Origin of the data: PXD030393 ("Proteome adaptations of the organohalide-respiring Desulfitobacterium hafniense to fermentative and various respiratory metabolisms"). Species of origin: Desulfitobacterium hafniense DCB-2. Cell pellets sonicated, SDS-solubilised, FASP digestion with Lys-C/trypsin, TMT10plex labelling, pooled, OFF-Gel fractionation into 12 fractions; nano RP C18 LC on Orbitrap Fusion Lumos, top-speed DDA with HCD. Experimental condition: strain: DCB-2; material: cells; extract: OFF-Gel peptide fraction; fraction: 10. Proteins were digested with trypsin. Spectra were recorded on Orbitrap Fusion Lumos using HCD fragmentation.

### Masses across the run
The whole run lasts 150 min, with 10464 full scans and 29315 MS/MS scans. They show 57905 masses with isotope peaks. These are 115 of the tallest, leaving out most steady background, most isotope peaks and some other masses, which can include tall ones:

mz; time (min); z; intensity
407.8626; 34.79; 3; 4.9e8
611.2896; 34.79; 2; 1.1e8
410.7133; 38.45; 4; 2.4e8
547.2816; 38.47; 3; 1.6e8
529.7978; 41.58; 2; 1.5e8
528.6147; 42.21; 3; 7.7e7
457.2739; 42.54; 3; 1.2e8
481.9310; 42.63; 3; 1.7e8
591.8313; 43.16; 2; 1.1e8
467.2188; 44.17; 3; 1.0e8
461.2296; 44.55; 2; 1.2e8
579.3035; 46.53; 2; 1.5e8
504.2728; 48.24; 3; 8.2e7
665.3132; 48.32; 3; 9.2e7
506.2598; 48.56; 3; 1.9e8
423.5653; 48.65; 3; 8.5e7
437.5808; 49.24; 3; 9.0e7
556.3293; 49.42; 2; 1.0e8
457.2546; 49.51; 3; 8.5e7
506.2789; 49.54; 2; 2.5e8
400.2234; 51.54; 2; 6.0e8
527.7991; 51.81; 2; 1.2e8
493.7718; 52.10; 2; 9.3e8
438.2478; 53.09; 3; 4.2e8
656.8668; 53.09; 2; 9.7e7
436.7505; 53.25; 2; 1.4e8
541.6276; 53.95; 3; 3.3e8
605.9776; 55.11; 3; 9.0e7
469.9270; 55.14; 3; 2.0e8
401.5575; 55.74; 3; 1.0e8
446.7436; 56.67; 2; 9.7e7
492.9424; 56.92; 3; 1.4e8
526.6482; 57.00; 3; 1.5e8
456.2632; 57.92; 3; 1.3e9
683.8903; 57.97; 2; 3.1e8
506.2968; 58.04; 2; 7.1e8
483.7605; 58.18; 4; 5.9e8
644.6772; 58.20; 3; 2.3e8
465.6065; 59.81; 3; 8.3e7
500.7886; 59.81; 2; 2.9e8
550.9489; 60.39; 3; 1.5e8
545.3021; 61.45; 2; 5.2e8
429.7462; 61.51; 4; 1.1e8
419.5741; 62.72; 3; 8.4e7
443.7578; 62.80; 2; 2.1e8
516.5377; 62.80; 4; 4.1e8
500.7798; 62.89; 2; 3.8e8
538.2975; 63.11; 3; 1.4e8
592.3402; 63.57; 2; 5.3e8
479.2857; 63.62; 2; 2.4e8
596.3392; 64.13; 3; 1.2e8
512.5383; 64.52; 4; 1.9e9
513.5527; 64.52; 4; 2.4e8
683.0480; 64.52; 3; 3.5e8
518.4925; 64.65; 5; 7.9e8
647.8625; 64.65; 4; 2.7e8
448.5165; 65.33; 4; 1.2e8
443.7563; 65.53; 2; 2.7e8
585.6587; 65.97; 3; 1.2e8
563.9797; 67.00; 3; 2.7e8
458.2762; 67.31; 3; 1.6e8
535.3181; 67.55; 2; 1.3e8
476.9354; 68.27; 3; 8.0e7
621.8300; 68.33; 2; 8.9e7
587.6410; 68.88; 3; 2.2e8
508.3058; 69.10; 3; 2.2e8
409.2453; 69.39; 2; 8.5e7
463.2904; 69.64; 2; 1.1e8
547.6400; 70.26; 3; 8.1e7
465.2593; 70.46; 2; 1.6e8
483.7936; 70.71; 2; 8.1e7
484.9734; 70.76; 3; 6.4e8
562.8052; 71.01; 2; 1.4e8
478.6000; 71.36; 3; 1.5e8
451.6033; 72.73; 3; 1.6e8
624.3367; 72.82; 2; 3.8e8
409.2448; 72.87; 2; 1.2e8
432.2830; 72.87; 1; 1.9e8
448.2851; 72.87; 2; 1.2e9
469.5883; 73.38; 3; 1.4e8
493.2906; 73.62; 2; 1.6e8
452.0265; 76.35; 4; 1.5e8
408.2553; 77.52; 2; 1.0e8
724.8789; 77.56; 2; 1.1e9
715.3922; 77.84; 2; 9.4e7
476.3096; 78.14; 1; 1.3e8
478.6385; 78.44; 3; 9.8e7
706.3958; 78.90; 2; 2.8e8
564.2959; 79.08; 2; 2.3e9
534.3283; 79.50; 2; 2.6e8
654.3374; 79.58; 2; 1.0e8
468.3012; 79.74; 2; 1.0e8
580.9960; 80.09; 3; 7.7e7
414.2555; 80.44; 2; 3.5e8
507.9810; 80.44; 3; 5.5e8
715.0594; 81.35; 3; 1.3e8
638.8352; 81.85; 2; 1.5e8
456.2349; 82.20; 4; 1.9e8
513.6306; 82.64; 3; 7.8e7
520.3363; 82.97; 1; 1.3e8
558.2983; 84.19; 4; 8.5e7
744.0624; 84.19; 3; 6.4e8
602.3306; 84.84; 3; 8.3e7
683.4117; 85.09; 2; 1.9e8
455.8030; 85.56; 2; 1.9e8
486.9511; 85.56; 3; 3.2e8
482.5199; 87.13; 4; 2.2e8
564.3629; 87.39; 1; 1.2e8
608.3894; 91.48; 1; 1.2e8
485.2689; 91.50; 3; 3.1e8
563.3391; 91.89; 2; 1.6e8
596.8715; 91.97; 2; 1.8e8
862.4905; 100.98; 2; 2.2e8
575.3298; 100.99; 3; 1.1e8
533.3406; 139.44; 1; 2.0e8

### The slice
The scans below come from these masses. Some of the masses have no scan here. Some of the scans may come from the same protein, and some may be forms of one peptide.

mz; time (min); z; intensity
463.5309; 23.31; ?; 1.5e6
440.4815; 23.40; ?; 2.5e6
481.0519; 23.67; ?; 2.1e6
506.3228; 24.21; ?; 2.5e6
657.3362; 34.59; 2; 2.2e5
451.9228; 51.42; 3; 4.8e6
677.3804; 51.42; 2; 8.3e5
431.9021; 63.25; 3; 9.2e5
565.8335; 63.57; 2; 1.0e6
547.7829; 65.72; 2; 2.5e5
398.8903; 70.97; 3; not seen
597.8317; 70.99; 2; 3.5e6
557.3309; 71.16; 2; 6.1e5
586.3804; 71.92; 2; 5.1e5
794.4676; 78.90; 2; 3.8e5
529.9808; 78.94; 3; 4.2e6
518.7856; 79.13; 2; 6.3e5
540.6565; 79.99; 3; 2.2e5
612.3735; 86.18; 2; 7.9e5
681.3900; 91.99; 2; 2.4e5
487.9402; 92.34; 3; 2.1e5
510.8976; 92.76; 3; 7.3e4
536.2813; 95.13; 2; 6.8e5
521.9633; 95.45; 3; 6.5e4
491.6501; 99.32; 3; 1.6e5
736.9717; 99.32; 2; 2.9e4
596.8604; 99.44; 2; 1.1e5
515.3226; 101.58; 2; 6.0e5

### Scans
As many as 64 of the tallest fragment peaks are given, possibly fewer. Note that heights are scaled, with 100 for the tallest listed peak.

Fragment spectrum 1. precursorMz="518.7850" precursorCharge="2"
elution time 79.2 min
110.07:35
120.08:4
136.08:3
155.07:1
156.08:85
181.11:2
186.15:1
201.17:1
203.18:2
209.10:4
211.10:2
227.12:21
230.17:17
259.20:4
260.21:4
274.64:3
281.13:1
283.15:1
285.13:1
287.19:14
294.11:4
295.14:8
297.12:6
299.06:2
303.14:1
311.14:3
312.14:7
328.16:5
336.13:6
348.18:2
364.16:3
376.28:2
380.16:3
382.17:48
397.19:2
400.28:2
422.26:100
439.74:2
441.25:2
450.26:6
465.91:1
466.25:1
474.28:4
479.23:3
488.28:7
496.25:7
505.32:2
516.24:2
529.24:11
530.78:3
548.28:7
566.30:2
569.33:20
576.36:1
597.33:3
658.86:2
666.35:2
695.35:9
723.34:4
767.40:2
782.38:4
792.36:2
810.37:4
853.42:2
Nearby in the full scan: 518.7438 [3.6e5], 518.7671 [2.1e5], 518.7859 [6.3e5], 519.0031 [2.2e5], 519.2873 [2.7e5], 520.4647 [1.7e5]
First choice: (+42.01)-M(+15.99)LTGAEK(+229.16) - good
Protein: DUF1858 domain-containing protein (Dhaf_1071, B8FZQ7)
Assigned peaks:
230.17: intact tag
376.28: y(1)
505.32: y(2)
303.14: b(2)
285.13: b(2)-H2O
576.36: y(3)

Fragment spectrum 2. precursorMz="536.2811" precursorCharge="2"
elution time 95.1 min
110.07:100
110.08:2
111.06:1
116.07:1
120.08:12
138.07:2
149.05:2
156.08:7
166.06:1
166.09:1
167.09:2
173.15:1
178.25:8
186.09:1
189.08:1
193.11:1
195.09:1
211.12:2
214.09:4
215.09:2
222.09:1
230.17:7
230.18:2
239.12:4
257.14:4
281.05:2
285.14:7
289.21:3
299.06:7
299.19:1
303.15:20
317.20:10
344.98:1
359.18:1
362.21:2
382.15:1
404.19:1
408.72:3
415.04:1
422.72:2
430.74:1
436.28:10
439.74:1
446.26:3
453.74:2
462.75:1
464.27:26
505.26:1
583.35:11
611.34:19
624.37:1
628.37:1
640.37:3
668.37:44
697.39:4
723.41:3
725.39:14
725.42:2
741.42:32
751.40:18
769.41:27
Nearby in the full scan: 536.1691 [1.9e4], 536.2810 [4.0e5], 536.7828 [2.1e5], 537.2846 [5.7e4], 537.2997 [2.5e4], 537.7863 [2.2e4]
First choice: (+229.16)-SFFGTHF - firm
Protein: 3-hydroxyacyl-CoA dehydrogenase NAD-binding (Dhaf_4532, B8FWN5)
Assigned peaks:
110.07: H immonium
668.37: b(4)
741.42: a(5)
769.41: b(5)
464.27: b(2)
303.15: y(2)
611.34: b(3)
751.40: b(5)-H2O
120.08: F immonium
583.35: a(3)
317.20: b(1)
436.28: a(2)
285.14: y(2)-H2O
230.17: intact tag
239.12: TH internal
446.26: b(2)-H2O
640.37: a(4)
289.21: a(1)
453.74: b(6)++
211.12: TH-CO internal
166.09: y(1)
404.19: y(3)

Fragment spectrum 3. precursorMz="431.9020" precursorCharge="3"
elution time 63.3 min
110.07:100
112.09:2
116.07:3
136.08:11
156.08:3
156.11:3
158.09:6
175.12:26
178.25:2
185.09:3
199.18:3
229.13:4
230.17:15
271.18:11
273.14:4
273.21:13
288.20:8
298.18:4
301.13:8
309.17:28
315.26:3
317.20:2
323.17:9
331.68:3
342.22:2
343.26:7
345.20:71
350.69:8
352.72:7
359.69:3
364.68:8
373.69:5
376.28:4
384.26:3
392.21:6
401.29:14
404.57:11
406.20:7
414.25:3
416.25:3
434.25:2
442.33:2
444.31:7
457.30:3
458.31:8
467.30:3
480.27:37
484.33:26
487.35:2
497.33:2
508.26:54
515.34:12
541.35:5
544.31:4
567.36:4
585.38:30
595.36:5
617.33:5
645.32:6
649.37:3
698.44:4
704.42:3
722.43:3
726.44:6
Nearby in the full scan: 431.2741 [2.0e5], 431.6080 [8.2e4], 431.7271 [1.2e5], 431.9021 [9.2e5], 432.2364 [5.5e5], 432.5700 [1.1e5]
First choice: (+229.16)-DYHTM(+15.99)LLR - firm
Protein: Prokaryotic membrane lipoprotein lipid attachment site profile (Dhaf_2095, B8FRZ3)
Assigned peaks:
110.07: H immonium
345.20: b(1)
508.26: b(2)
480.27: a(2)
585.38: y(5)-CH4SO
175.12: y(1)
484.33: y(4)-CH4SO
230.17: intact tag
401.29: y(3)
271.18: y(2)-NH3
136.08: Y immonium
323.17: b(3)++
288.20: y(2)
301.13: YH internal
364.68: b(4)-H2O++
158.09: y(1)-NH3
645.32: b(3)
617.33: a(3)
373.69: b(4)++
273.14: YH-CO internal
384.26: y(3)-NH3
649.37: y(5)
722.43: y(6)-CH4SO
112.09: R-NH3 immonium
317.20: a(1)

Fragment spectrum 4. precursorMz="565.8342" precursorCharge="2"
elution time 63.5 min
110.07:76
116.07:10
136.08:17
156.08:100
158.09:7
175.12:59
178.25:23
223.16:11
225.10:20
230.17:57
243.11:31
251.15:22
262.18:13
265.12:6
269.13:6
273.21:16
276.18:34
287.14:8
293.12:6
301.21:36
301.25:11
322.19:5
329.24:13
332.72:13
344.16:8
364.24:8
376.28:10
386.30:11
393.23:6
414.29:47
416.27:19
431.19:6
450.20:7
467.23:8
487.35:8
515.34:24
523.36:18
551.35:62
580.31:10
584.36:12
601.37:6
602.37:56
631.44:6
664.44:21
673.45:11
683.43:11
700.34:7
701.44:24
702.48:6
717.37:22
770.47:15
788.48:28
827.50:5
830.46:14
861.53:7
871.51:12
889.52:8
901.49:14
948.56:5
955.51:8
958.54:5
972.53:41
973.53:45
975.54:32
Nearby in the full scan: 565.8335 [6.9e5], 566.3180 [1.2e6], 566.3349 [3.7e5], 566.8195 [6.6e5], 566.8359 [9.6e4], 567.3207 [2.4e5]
First choice: (+229.16)-AIHLYER - firm
Protein: GCN5-related N-acetyltransferase (Dhaf_1377, B8G2B5)
Assigned peaks:
110.07: H immonium
551.35: b(3)
175.12: y(1)
230.17: intact tag
414.29: b(2)
301.21: b(1)
717.37: y(5)
664.44: b(4)
523.36: a(3)
136.08: Y immonium
273.21: a(1)
830.46: y(6)
332.72: b(4)++
386.30: a(2)
580.31: y(4)
467.23: y(3)
287.14: y(2)-NH3
364.24: IHL internal
158.09: y(1)-NH3
450.20: y(3)-NH3
700.34: y(5)-NH3
827.50: b(5)

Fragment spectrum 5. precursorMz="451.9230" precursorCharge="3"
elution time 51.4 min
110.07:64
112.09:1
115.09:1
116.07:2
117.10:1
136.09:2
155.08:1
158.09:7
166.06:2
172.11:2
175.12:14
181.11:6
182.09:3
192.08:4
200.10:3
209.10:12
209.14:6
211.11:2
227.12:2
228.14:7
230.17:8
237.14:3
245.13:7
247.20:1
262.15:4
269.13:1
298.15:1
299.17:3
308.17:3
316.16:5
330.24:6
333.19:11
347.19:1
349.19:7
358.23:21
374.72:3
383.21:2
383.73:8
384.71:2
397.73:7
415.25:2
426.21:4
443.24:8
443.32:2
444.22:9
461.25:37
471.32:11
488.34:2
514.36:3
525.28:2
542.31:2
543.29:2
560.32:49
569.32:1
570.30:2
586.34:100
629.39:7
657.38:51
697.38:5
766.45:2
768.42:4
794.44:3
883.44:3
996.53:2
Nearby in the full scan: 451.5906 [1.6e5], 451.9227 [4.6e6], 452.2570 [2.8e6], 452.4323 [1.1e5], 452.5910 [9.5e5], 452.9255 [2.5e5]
First choice: (+229.16)-QLDAHVQASR - firm
Protein: 2-succinylbenzoate--CoA ligase (menE, B8FTZ1)
Assigned peaks:
586.34: b(3)
110.07: H immonium
657.38: b(4)
560.32: y(5)
461.25: y(4)
358.23: b(1)
175.12: y(1)
209.10: AH internal
333.19: y(3)
471.32: b(2)
444.22: y(4)-NH3
230.17: intact tag
443.24: y(4)-H2O
245.13: y(2)-NH3
349.19: y(6)++
158.09: y(1)-NH3
629.39: a(4)
228.14: VQ internal
397.73: b(5)++
209.14: HV-CO internal
181.11: AH-CO internal
330.24: a(1)
697.38: y(6)
316.16: y(3)-NH3
768.42: y(7)
262.15: y(2)
237.14: HV internal
200.10: QA internal
794.44: b(5)
883.44: y(8)
299.17: VQA internal
308.17: AHV internal
766.45: a(5)
542.31: y(5)-H2O
996.53: y(9)
443.32: a(2)
543.29: y(5)-NH3
384.71: y(7)++
172.11: QA-CO internal
112.09: R-NH3 immonium
569.32: b(3)-NH3

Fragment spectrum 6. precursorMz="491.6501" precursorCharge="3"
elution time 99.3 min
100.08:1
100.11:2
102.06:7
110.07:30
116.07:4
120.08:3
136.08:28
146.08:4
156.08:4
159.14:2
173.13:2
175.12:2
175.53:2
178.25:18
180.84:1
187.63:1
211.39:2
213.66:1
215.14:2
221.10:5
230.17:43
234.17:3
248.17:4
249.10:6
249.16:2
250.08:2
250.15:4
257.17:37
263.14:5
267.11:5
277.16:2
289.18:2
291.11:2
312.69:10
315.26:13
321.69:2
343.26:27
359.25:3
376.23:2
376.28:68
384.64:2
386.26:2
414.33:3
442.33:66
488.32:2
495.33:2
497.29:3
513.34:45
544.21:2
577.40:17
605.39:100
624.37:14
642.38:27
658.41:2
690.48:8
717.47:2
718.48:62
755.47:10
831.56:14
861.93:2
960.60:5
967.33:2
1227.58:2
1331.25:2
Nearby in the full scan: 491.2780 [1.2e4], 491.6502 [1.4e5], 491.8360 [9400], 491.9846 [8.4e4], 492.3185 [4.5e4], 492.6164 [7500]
First choice: (+229.16)-IVYLLEHK(+229.16) - firm
Protein: Uncharacterized protein (Dhaf_4438, B8FVP1)
Assigned peaks:
605.39: b(3)
376.28: y(1)
442.33: b(2)
718.48: b(4)
513.34: y(2)
230.17: intact tag
257.17: y(2)++
110.07: H immonium
136.08: Y immonium
642.38: y(3)
343.26: b(1)
577.40: a(3)
831.56: b(5)
624.37: y(3)-H2O
315.26: a(1)
755.47: y(4)
312.69: y(3)-H2O++
690.48: a(4)
102.06: E immonium
249.10: EH-H2O internal
263.14: VY internal
267.11: EH internal
960.60: b(6)
414.33: a(2)
359.25: y(1)-NH3
376.23: VYL internal
321.69: y(3)++
277.16: YL internal
495.33: y(2)-H2O
249.16: YL-CO internal

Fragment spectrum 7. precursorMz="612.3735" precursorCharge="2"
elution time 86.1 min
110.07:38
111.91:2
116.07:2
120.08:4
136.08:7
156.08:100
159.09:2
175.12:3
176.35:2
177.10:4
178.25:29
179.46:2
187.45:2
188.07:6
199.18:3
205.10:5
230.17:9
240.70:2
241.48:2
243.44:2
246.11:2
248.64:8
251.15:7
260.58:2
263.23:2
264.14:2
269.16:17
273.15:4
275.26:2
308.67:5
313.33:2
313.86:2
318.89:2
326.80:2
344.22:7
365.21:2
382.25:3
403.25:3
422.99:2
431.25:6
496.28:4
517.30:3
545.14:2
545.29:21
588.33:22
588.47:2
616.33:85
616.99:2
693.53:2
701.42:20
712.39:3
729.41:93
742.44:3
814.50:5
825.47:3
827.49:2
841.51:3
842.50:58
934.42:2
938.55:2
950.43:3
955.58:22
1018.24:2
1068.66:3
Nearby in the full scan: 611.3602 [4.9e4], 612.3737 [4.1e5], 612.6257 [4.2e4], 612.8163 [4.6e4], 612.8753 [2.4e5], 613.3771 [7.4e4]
First choice: (+229.16)-NSNAIILLH - firm
Protein: UPF0758 protein Dhaf_4352 (Dhaf_4352, B8FVF5)
Assigned peaks:
156.08: y(1)
729.41: b(5)
616.33: b(4)
842.50: b(6)
110.07: H immonium
588.33: a(4)
955.58: b(7)
545.29: b(3)
701.42: a(5)
269.16: y(2)
230.17: intact tag
344.22: b(1)
251.15: y(2)-H2O
431.25: b(2)
814.50: a(6)
712.39: b(5)-NH3
382.25: y(3)
403.25: a(2)
517.30: a(3)
1068.66: b(8)
825.47: b(6)-NH3
938.55: b(7)-NH3

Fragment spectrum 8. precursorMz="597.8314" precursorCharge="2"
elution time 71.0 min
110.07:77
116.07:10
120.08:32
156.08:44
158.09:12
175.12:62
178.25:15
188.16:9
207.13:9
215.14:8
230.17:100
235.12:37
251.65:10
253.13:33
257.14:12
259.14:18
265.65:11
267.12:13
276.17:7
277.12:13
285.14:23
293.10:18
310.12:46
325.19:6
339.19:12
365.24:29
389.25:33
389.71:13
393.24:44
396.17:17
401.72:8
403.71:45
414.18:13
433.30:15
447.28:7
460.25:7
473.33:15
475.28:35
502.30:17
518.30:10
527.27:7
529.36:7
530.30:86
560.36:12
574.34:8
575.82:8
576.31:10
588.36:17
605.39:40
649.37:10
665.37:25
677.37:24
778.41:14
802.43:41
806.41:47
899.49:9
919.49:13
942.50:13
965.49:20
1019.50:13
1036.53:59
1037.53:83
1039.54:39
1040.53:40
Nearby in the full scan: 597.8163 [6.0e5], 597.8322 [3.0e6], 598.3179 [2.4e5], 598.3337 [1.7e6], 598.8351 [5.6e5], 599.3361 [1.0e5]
First choice: (+229.16)-YHFELTR - firm
Protein: DNA-directed RNA polymerase subunit omega (rpoZ, B8FSC1)
Assigned peaks:
230.17: intact tag
530.30: b(2)
110.07: H immonium
175.12: y(1)
806.41: b(4)
403.71: b(4)++
393.24: b(1)
802.43: y(6)
389.25: y(3)
120.08: F immonium
365.24: a(1)
665.37: y(5)
677.37: b(3)
285.14: HF internal
259.14: y(2)-NH3
502.30: a(2)
396.17: HFE-H2O internal
778.41: a(4)
919.49: b(5)
414.18: HFE internal
277.12: FE internal
257.14: HF-CO internal
158.09: y(1)-NH3
649.37: a(3)
518.30: y(4)
401.72: y(6)++
215.14: LT internal
276.17: y(2)
527.27: HFEL internal
460.25: b(5)++

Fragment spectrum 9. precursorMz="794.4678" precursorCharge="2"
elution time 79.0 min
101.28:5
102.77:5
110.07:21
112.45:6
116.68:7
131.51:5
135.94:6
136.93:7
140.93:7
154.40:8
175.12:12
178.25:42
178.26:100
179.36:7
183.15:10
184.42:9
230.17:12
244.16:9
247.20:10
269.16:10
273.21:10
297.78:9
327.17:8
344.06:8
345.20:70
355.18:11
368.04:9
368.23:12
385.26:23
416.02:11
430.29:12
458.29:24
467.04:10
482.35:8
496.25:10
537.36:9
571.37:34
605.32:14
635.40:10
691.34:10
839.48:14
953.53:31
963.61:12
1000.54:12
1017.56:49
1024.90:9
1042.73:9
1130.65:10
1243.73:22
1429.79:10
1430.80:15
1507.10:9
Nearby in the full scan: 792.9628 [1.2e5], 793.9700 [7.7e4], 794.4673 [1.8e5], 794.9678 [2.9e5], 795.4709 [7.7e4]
First choice: (+229.16)-DILPNGNLHPIR - firm
Protein: Ppx/GppA phosphatase (Dhaf_2105, B8FS03)
Assigned peaks:
345.20: b(1)
1017.56: y(9)
571.37: b(3)
953.53: b(7)
458.29: b(2)
385.26: y(3)
1243.73: y(11)
110.07: H immonium
839.48: b(6)
1000.54: y(9)-NH3
175.12: y(1)
368.23: y(3)-NH3
230.17: intact tag
430.29: a(2)
1130.65: y(10)
496.25: PNGNL internal
635.40: y(5)

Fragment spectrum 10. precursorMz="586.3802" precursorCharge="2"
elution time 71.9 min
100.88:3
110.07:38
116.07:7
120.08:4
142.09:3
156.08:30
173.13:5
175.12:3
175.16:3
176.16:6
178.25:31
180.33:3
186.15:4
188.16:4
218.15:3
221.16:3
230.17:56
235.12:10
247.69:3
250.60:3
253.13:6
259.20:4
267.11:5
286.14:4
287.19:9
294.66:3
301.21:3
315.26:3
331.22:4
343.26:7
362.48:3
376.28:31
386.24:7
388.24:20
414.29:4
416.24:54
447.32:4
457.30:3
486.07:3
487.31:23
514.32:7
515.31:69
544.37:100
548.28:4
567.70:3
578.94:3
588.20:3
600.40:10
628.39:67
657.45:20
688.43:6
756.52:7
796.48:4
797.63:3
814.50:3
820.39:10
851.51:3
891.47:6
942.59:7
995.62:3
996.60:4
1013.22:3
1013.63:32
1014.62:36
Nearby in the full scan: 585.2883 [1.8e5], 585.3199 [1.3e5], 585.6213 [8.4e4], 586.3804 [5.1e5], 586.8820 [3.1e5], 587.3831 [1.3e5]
First choice: (+229.16)-GEVLPAK(+229.16) - firm
Protein: Small ribosomal subunit protein uS3 (rpsC, B8G1X2)
Assigned peaks:
544.37: y(3)
515.31: b(3)
628.39: b(4)
230.17: intact tag
416.24: b(2)
376.28: y(1)
487.31: a(3)
657.45: y(4)
388.24: a(2)
600.40: a(4)
287.19: b(1)
756.52: y(5)
796.48: b(6)
447.32: y(2)
259.20: a(1)

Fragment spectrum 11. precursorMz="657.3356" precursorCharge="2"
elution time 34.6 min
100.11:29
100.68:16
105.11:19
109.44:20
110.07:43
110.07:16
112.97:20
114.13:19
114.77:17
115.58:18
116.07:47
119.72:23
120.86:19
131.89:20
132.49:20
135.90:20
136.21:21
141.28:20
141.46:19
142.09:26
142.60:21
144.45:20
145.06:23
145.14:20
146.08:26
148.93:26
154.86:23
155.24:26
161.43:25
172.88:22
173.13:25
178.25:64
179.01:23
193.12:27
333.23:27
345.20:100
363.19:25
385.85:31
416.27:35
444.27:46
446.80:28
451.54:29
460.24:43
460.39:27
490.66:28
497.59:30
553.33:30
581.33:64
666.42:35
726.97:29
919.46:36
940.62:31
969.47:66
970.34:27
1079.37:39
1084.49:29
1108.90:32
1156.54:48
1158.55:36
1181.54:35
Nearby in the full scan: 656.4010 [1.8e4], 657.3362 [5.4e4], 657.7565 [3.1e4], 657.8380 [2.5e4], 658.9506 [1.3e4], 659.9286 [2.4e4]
First choice: unknown

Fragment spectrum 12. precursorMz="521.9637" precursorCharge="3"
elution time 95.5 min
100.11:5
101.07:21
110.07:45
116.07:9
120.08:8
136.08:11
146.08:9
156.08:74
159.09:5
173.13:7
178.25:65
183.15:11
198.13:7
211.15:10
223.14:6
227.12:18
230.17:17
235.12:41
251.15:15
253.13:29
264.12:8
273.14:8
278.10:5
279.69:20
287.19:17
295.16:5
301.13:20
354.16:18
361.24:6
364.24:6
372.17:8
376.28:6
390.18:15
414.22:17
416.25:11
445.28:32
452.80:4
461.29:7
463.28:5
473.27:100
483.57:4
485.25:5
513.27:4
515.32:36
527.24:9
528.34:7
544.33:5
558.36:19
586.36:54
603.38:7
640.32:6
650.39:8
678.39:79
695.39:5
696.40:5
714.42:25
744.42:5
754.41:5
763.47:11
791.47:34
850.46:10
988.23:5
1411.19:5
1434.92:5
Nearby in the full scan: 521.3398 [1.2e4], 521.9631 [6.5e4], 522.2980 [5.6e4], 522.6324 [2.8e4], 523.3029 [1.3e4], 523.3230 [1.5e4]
First choice: (+229.16)-GWIQPLIHYAH - firm
Protein: Imidazole glycerol phosphate synthase subunit HisH (hisH, B8FP22)
Assigned peaks:
473.27: b(2)
156.08: y(1)
586.36: b(3)
110.07: H immonium
445.28: a(2)
714.42: b(4)
101.07: Q immonium
301.13: HY internal
558.36: a(3)
227.12: y(2)
414.22: IHY internal
230.17: intact tag
287.19: b(1)
251.15: IH internal
390.18: y(3)
183.15: PL-CO internal
136.08: Y immonium
850.46: y(7)
211.15: PL internal
527.24: y(4)
372.17: y(3)-H2O
264.12: y(4)++
273.14: HY-CO internal
461.29: PLIH internal
364.24: LIH internal
640.32: y(5)
695.39: PLIHYA internal
485.25: IHYA internal
159.09: W immonium

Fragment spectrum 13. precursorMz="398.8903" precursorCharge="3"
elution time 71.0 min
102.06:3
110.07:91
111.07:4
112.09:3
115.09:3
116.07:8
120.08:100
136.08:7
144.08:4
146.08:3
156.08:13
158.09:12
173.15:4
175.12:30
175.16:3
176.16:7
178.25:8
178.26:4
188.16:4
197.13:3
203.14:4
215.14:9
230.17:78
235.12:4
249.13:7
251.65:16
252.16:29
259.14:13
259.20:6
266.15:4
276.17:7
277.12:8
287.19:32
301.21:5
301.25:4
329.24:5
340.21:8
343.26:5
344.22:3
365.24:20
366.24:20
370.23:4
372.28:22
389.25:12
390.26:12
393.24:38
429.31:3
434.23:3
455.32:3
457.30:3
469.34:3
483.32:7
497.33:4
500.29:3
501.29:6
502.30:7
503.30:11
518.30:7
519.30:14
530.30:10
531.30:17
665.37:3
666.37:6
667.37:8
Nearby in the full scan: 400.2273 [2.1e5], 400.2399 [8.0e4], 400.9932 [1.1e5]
The same neutral mass as scan 8, at another charge and at about the same time. Shared peaks include that scan's b(1), b(2), y(1), y(2), y(3), y(4) and y(5).
First choice: (+229.16)-YHFELTR - firm
Protein: DNA-directed RNA polymerase subunit omega (rpoZ, B8FSC1)
Assigned peaks:
120.08: F immonium
110.07: H immonium
230.17: intact tag
393.24: b(1)
175.12: y(1)
365.24: a(1)
259.14: y(2)-NH3
158.09: y(1)-NH3
389.25: y(3)
530.30: b(2)
215.14: LT internal
277.12: FE internal
249.13: FE-CO internal
276.17: y(2)
502.30: a(2)
136.08: Y immonium
518.30: y(4)
500.29: y(4)-H2O
102.06: E immonium
112.09: R-NH3 immonium
665.37: y(5)
197.13: LT-H2O internal

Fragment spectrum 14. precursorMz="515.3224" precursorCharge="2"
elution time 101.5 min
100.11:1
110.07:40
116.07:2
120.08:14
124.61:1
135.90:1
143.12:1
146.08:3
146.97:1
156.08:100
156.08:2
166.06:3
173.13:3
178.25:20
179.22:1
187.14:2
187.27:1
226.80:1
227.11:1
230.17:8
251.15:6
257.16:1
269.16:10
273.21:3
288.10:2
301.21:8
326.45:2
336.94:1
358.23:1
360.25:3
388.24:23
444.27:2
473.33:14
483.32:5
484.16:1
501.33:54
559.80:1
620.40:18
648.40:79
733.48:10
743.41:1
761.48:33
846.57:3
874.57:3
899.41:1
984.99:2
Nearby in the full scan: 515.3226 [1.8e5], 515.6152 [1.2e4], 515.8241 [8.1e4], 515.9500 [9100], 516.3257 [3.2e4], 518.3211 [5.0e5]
First choice: (+229.16)-ASLFLLH - firm
Protein: Beta-lactamase (Dhaf_0282, B8G0T1)
Assigned peaks:
156.08: y(1)
648.40: b(4)
501.33: b(3)
110.07: H immonium
761.48: b(5)
388.24: b(2)
620.40: a(4)
473.33: a(3)
120.08: F immonium
733.48: a(5)
269.16: y(2)
301.21: b(1)
230.17: intact tag
251.15: y(2)-H2O
483.32: b(3)-H2O
273.21: a(1)
360.25: a(2)
874.57: b(6)
846.57: a(6)

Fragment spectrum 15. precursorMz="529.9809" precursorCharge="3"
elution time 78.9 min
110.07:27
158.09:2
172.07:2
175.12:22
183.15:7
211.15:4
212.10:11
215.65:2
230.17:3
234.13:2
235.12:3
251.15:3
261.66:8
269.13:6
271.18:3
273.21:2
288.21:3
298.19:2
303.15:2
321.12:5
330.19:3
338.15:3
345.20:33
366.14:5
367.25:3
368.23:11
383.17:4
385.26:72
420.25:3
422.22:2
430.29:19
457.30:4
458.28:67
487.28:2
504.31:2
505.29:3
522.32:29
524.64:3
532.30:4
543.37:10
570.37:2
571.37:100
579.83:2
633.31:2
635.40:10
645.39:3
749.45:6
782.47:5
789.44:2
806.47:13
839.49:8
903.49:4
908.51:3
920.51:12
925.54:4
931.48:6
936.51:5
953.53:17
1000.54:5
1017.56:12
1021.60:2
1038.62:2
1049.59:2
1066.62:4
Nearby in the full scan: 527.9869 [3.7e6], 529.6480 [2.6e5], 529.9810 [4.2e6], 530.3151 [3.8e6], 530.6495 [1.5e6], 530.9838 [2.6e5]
The same neutral mass as scan 9, at another charge and at about the same time. The peaks in common include that scan's b(2), b(3), b(6), b(7), y(1), y(3), y(5) and y(9).
First choice: (+229.16)-DILPNGNLHPIR - firm
Protein: Ppx/GppA phosphatase (Dhaf_2105, B8FS03)
Assigned peaks:
571.37: b(3)
385.26: y(3)
458.28: b(2)
345.20: b(1)
522.32: y(4)
110.07: H immonium
175.12: y(1)
430.29: a(2)
953.53: b(7)
806.47: y(7)
920.51: y(8)
1017.56: y(9)
368.23: y(3)-NH3
212.10: PN internal
635.40: y(5)
543.37: a(3)
839.49: b(6)
261.66: y(4)++
183.15: LP-CO internal
749.45: y(6)
269.13: PNG internal
936.51: b(7)-NH3
1000.54: y(9)-NH3
782.47: b(5)
903.49: y(8)-NH3
383.17: PNGN internal
1066.62: b(8)
925.54: a(7)
211.15: LP internal
367.25: y(3)-H2O
271.18: y(2)-NH3
235.12: HP internal
288.21: y(2)
251.15: LH internal
505.29: y(4)-NH3
230.17: intact tag
789.44: y(7)-NH3
1038.62: a(8)
504.31: y(4)-H2O
633.31: PNGNLH internal
1049.59: b(8)-NH3
422.22: GNLH internal
158.09: y(1)-NH3
172.07: NG internal

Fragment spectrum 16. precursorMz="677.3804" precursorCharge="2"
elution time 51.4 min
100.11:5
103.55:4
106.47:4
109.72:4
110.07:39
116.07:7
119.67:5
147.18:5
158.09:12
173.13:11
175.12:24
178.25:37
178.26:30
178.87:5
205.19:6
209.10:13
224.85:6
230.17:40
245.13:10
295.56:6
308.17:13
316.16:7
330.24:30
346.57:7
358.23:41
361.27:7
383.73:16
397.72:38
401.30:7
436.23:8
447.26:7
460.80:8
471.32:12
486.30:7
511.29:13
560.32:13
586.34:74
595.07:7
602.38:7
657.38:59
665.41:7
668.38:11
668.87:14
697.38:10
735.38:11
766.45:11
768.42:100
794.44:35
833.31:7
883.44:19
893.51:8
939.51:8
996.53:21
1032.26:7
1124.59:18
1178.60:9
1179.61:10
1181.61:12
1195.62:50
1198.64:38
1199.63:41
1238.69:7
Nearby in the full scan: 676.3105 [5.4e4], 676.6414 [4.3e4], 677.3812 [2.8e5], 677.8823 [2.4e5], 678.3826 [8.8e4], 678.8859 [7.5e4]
The same neutral mass as scan 5, in a different charge state and at about the same time. The peaks in common include that scan's b(5), b(5)++, y(1), y(5), y(6), y(7), y(8) and y(9).
First choice: (+229.16)-QLDAHVQASR - firm
Protein: 2-succinylbenzoate--CoA ligase (menE, B8FTZ1)
Assigned peaks:
768.42: y(7)
586.34: b(3)
657.38: b(4)
358.23: b(1)
230.17: intact tag
110.07: H immonium
397.72: b(5)++
794.44: b(5)
330.24: a(1)
175.12: y(1)
996.53: y(9)
883.44: y(8)
668.87: parent-NH3++
209.10: AH internal
308.17: AHV internal
511.29: b(7)++
560.32: y(5)
158.09: y(1)-NH3
471.32: b(2)
668.38: parent-H2O++
766.45: a(5)
245.13: y(2)-NH3
697.38: y(6)
893.51: b(6)
436.23: AHVQ internal
316.16: y(3)-NH3
447.26: b(6)++

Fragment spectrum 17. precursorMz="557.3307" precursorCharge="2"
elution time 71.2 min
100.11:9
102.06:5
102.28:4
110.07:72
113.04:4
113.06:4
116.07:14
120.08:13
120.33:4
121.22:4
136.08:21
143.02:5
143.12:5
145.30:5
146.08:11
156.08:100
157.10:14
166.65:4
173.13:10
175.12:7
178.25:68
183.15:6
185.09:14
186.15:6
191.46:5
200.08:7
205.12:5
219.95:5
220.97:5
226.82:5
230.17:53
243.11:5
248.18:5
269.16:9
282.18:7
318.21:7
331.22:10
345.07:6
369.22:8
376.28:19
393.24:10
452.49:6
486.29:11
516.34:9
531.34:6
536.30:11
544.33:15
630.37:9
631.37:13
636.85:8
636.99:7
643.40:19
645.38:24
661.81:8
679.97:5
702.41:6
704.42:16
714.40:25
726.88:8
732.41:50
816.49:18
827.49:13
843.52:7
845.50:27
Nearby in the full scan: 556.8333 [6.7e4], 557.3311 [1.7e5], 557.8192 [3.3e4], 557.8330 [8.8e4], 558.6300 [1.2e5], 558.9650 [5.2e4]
First choice: (+229.16)-TVTNSLIH - firm
Protein: Ppx/GppA phosphatase (Dhaf_2105, B8FS03)
Assigned peaks:
156.08: y(1)
110.07: H immonium
230.17: intact tag
732.41: b(5)
845.50: b(6)
714.40: b(5)-H2O
645.38: b(4)
704.42: a(5)
827.49: b(6)-H2O
331.22: b(1)
269.16: y(2)
531.34: b(3)

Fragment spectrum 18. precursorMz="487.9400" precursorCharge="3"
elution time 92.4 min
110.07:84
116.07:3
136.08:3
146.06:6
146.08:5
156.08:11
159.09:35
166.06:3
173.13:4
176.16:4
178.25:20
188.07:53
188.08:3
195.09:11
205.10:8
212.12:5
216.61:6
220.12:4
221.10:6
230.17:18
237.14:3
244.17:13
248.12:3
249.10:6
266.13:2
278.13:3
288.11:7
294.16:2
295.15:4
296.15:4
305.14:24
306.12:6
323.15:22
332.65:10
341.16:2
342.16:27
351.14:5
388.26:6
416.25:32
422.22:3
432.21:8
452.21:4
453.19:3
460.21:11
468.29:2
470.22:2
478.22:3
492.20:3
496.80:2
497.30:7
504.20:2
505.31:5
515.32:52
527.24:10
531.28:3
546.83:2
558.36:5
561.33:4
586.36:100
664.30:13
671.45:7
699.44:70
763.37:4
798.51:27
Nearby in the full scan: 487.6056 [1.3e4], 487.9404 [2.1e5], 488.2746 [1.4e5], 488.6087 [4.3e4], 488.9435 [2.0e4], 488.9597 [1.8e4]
First choice: (+229.16)-WVALVHGQHW - firm
Protein: Tfp pilus assembly protein ATPase PilM-like protein (Dhaf_3549, B8FQA6)
Assigned peaks:
586.36: b(3)
110.07: H immonium
699.44: b(4)
515.32: b(2)
159.09: W immonium
416.25: b(1)
798.51: b(5)
342.16: y(2)
323.15: HGQ internal
230.17: intact tag
664.30: y(5)
195.09: HG internal
460.21: HGQH internal
332.65: y(5)++
527.24: y(4)
205.10: y(1)
671.45: a(4)
388.26: a(1)
558.36: a(3)
763.37: y(6)
452.21: y(3)-H2O
237.14: VH internal
422.22: VHGQ internal
453.19: y(3)-NH3
266.13: QH internal
496.80: b(7)++
468.29: b(6)++
470.22: y(3)
294.16: VHG internal

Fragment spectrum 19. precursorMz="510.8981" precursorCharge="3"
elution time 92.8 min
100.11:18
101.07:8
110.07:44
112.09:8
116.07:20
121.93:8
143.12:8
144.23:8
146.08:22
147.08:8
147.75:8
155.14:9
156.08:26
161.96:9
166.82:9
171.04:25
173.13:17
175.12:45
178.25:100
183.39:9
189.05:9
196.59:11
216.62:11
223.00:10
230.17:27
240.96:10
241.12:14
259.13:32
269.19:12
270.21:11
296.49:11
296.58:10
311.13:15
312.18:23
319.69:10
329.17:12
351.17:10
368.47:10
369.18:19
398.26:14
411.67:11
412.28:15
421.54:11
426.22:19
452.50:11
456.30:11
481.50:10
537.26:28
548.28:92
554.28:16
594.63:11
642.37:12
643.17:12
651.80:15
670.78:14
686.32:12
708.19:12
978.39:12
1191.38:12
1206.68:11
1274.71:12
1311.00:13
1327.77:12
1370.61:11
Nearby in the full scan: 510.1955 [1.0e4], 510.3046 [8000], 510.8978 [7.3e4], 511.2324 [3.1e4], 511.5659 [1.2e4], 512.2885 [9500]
First choice: no confident match

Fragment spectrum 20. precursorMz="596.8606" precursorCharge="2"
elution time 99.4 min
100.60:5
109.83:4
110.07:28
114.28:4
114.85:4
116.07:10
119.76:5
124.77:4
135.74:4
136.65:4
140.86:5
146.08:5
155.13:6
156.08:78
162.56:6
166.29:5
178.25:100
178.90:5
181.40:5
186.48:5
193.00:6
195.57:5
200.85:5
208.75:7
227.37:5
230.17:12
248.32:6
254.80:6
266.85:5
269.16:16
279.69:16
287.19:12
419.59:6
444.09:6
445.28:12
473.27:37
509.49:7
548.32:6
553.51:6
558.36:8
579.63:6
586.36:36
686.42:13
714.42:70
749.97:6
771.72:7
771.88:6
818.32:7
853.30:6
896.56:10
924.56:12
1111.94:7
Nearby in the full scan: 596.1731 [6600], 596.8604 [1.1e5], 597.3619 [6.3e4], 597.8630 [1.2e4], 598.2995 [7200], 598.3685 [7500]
Relative to scan 12, the neutral mass is about 371.16 Da lighter. The peaks in common include scan 12's b(1), b(2), b(3), b(4) and y(1). Moved by the same mass: scan 12's y(5) to 269.16 (y(2) here).
First choice: (+229.16)-GWIQPLIH - firm
Protein: Imidazole glycerol phosphate synthase subunit HisH (hisH, B8FP22)
Assigned peaks:
156.08: y(1)
714.42: b(4)
473.27: b(2)
586.36: b(3)
110.07: H immonium
269.16: y(2)
686.42: a(4)
230.17: intact tag
924.56: b(6)
445.28: a(2)
287.19: b(1)
896.56: a(6)
558.36: a(3)

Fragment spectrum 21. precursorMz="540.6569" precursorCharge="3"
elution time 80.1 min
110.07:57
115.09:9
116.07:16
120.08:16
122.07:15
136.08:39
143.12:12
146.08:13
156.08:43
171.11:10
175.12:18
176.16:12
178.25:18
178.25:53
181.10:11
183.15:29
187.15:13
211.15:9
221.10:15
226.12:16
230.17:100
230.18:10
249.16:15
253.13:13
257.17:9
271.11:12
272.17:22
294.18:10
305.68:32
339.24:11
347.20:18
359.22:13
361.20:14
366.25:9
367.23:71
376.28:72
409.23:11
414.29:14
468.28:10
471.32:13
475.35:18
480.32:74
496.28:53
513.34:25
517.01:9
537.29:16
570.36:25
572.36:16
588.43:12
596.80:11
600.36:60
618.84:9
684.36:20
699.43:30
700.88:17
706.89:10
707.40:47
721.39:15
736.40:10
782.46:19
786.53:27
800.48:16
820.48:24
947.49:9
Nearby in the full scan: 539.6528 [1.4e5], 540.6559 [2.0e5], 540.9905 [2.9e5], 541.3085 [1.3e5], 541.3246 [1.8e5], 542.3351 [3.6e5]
First choice: (+229.16)-AIGEVTIGLQHPR - firm
Protein: ABC transporter related (Dhaf_1919, B8FR44)
Assigned peaks:
230.17: intact tag
600.36: b(4)
110.07: H immonium
707.40: y(6)
699.43: b(5)
820.48: y(7)
272.17: y(2)
782.46: b(6)-H2O
175.12: y(1)
800.48: b(6)
572.36: a(4)
537.29: y(4)
414.29: b(2)
471.32: b(3)
409.23: y(3)

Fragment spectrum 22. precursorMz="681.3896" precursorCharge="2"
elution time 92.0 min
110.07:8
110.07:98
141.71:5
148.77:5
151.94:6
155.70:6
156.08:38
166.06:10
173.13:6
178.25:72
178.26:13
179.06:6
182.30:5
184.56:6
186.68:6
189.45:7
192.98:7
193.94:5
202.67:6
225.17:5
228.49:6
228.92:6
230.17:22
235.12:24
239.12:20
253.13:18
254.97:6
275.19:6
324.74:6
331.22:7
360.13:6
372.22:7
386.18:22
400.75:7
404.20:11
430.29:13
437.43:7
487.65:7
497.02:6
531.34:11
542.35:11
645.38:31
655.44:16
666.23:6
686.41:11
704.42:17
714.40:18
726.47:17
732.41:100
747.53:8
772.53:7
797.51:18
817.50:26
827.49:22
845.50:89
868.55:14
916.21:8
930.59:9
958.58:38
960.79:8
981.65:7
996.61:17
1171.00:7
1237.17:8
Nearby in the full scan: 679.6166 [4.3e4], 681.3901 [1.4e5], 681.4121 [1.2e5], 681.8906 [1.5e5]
Against scan 17, this peptide measures about 248.12 Da heavier. The peaks in common include that scan's b(1), b(3), b(4), b(5) and b(6). Moved by the same mass: that scan's y(1) to 404.20 (y(3) here).
First choice: (+229.16)-TVTNSLIHTF - firm
Protein: Ppx/GppA phosphatase (Dhaf_2105, B8FS03)
Assigned peaks:
732.41: b(5)
110.07: H immonium
845.50: b(6)
958.58: b(7)
645.38: b(4)
817.50: a(6)
230.17: intact tag
386.18: y(3)-H2O
827.49: b(6)-H2O
239.12: HT internal
714.40: b(5)-H2O
704.42: a(5)
430.29: b(2)
404.20: y(3)
531.34: b(3)
930.59: a(7)
331.22: b(1)

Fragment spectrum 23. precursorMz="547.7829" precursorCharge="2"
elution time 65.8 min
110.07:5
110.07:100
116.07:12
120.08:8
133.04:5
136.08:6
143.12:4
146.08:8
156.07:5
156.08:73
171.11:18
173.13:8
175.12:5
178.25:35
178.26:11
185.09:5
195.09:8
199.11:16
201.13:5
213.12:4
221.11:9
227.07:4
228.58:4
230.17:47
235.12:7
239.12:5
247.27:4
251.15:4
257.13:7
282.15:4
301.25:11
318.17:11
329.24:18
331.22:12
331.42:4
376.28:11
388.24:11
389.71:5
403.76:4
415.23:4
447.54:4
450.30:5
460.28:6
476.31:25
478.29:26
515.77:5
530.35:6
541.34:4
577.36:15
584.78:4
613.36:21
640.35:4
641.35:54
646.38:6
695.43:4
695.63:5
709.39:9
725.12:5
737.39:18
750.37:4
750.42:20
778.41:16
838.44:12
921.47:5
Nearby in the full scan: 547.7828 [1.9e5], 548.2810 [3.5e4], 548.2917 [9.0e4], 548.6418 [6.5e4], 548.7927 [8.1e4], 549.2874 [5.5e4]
First choice: (+229.16)-VFTC(+57.02)TTH - firm
Protein: Dihydroorotase, multifunctional complex type (Dhaf_1798, B8FQF4)
Assigned peaks:
110.07: H immonium
156.08: y(1)
230.17: intact tag
476.31: b(2)
329.24: b(1)
737.39: b(4)
577.36: b(3)
838.44: b(5)
301.25: a(1)
709.39: a(4)
120.08: F immonium
257.13: y(2)
133.04: C(cam) immonium
239.12: y(2)-H2O
921.47: b(6)-H2O

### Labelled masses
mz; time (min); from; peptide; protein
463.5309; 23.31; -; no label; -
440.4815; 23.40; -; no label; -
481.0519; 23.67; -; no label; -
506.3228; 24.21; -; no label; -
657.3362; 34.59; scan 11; no label; -
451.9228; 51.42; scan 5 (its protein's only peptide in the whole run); (+229.16)-QLDAHVQASR; menE (rests on one peptide)
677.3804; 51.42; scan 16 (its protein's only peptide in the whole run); (+229.16)-QLDAHVQASR; menE (rests on one peptide)
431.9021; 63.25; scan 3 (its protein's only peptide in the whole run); (+229.16)-DYHTM(+15.99)LLR; Prokaryotic membrane lipoprotein lipid attachment site profile (B8FRZ3) (rests on one peptide)
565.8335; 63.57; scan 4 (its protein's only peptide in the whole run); (+229.16)-AIHLYER; GCN5-related N-acetyltransferase (B8G2B5) (rests on one peptide)
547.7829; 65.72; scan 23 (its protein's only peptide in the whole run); (+229.16)-VFTC(+57.02)TTH; Dihydroorotase, multifunctional complex type (B8FQF4) (rests on one peptide)
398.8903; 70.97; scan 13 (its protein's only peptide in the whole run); (+229.16)-YHFELTR; rpoZ (rests on one peptide)
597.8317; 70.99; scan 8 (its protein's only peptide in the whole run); (+229.16)-YHFELTR; rpoZ (rests on one peptide)
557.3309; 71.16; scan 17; (+229.16)-TVTNSLIH; Ppx/GppA phosphatase (B8FS03)
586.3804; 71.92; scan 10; (+229.16)-GEVLPAK(+229.16); rpsC
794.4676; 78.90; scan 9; (+229.16)-DILPNGNLHPIR; Ppx/GppA phosphatase (B8FS03)
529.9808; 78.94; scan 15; (+229.16)-DILPNGNLHPIR; Ppx/GppA phosphatase (B8FS03)
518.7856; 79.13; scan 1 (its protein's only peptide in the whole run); (+42.01)-M(+15.99)LTGAEK(+229.16); DUF1858 domain-containing protein (B8FZQ7) (rests on one peptide)
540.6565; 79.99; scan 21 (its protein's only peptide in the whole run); (+229.16)-AIGEVTIGLQHPR; ABC transporter related (B8FR44) (rests on one peptide)
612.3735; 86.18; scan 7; (+229.16)-NSNAIILLH; Dhaf_4352
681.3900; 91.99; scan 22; (+229.16)-TVTNSLIHTF; Ppx/GppA phosphatase (B8FS03)
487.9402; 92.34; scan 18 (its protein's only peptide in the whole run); (+229.16)-WVALVHGQHW; Tfp pilus assembly protein ATPase PilM-like protein (B8FQA6) (rests on one peptide)
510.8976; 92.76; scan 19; no label; -
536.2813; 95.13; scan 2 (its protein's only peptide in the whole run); (+229.16)-SFFGTHF; 3-hydroxyacyl-CoA dehydrogenase NAD-binding (B8FWN5) (rests on one peptide)
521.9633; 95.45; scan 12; (+229.16)-GWIQPLIHYAH; hisH
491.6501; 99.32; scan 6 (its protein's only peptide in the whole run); (+229.16)-IVYLLEHK(+229.16); Uncharacterized protein (B8FVP1) (rests on one peptide)
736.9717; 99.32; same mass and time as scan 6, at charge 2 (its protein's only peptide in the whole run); (+229.16)-IVYLLEHK(+229.16); Uncharacterized protein (B8FVP1) (rests on one peptide)
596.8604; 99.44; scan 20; (+229.16)-GWIQPLIH; hisH
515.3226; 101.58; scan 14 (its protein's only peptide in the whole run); (+229.16)-ASLFLLH; Beta-lactamase (B8G0T1) (rests on one peptide)

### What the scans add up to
- Scans 9, 15, 17 and 22: 3 peptides of Ppx/GppA phosphatase (Dhaf_2105, B8FS03). These scans cover residues 42-53 and 180-189 of its 497 residues.
- Scans 12 and 20: 2 peptides of Imidazole glycerol phosphate synthase subunit HisH (hisH, B8FP22). These scans cover residues 60-70 of its 211 residues.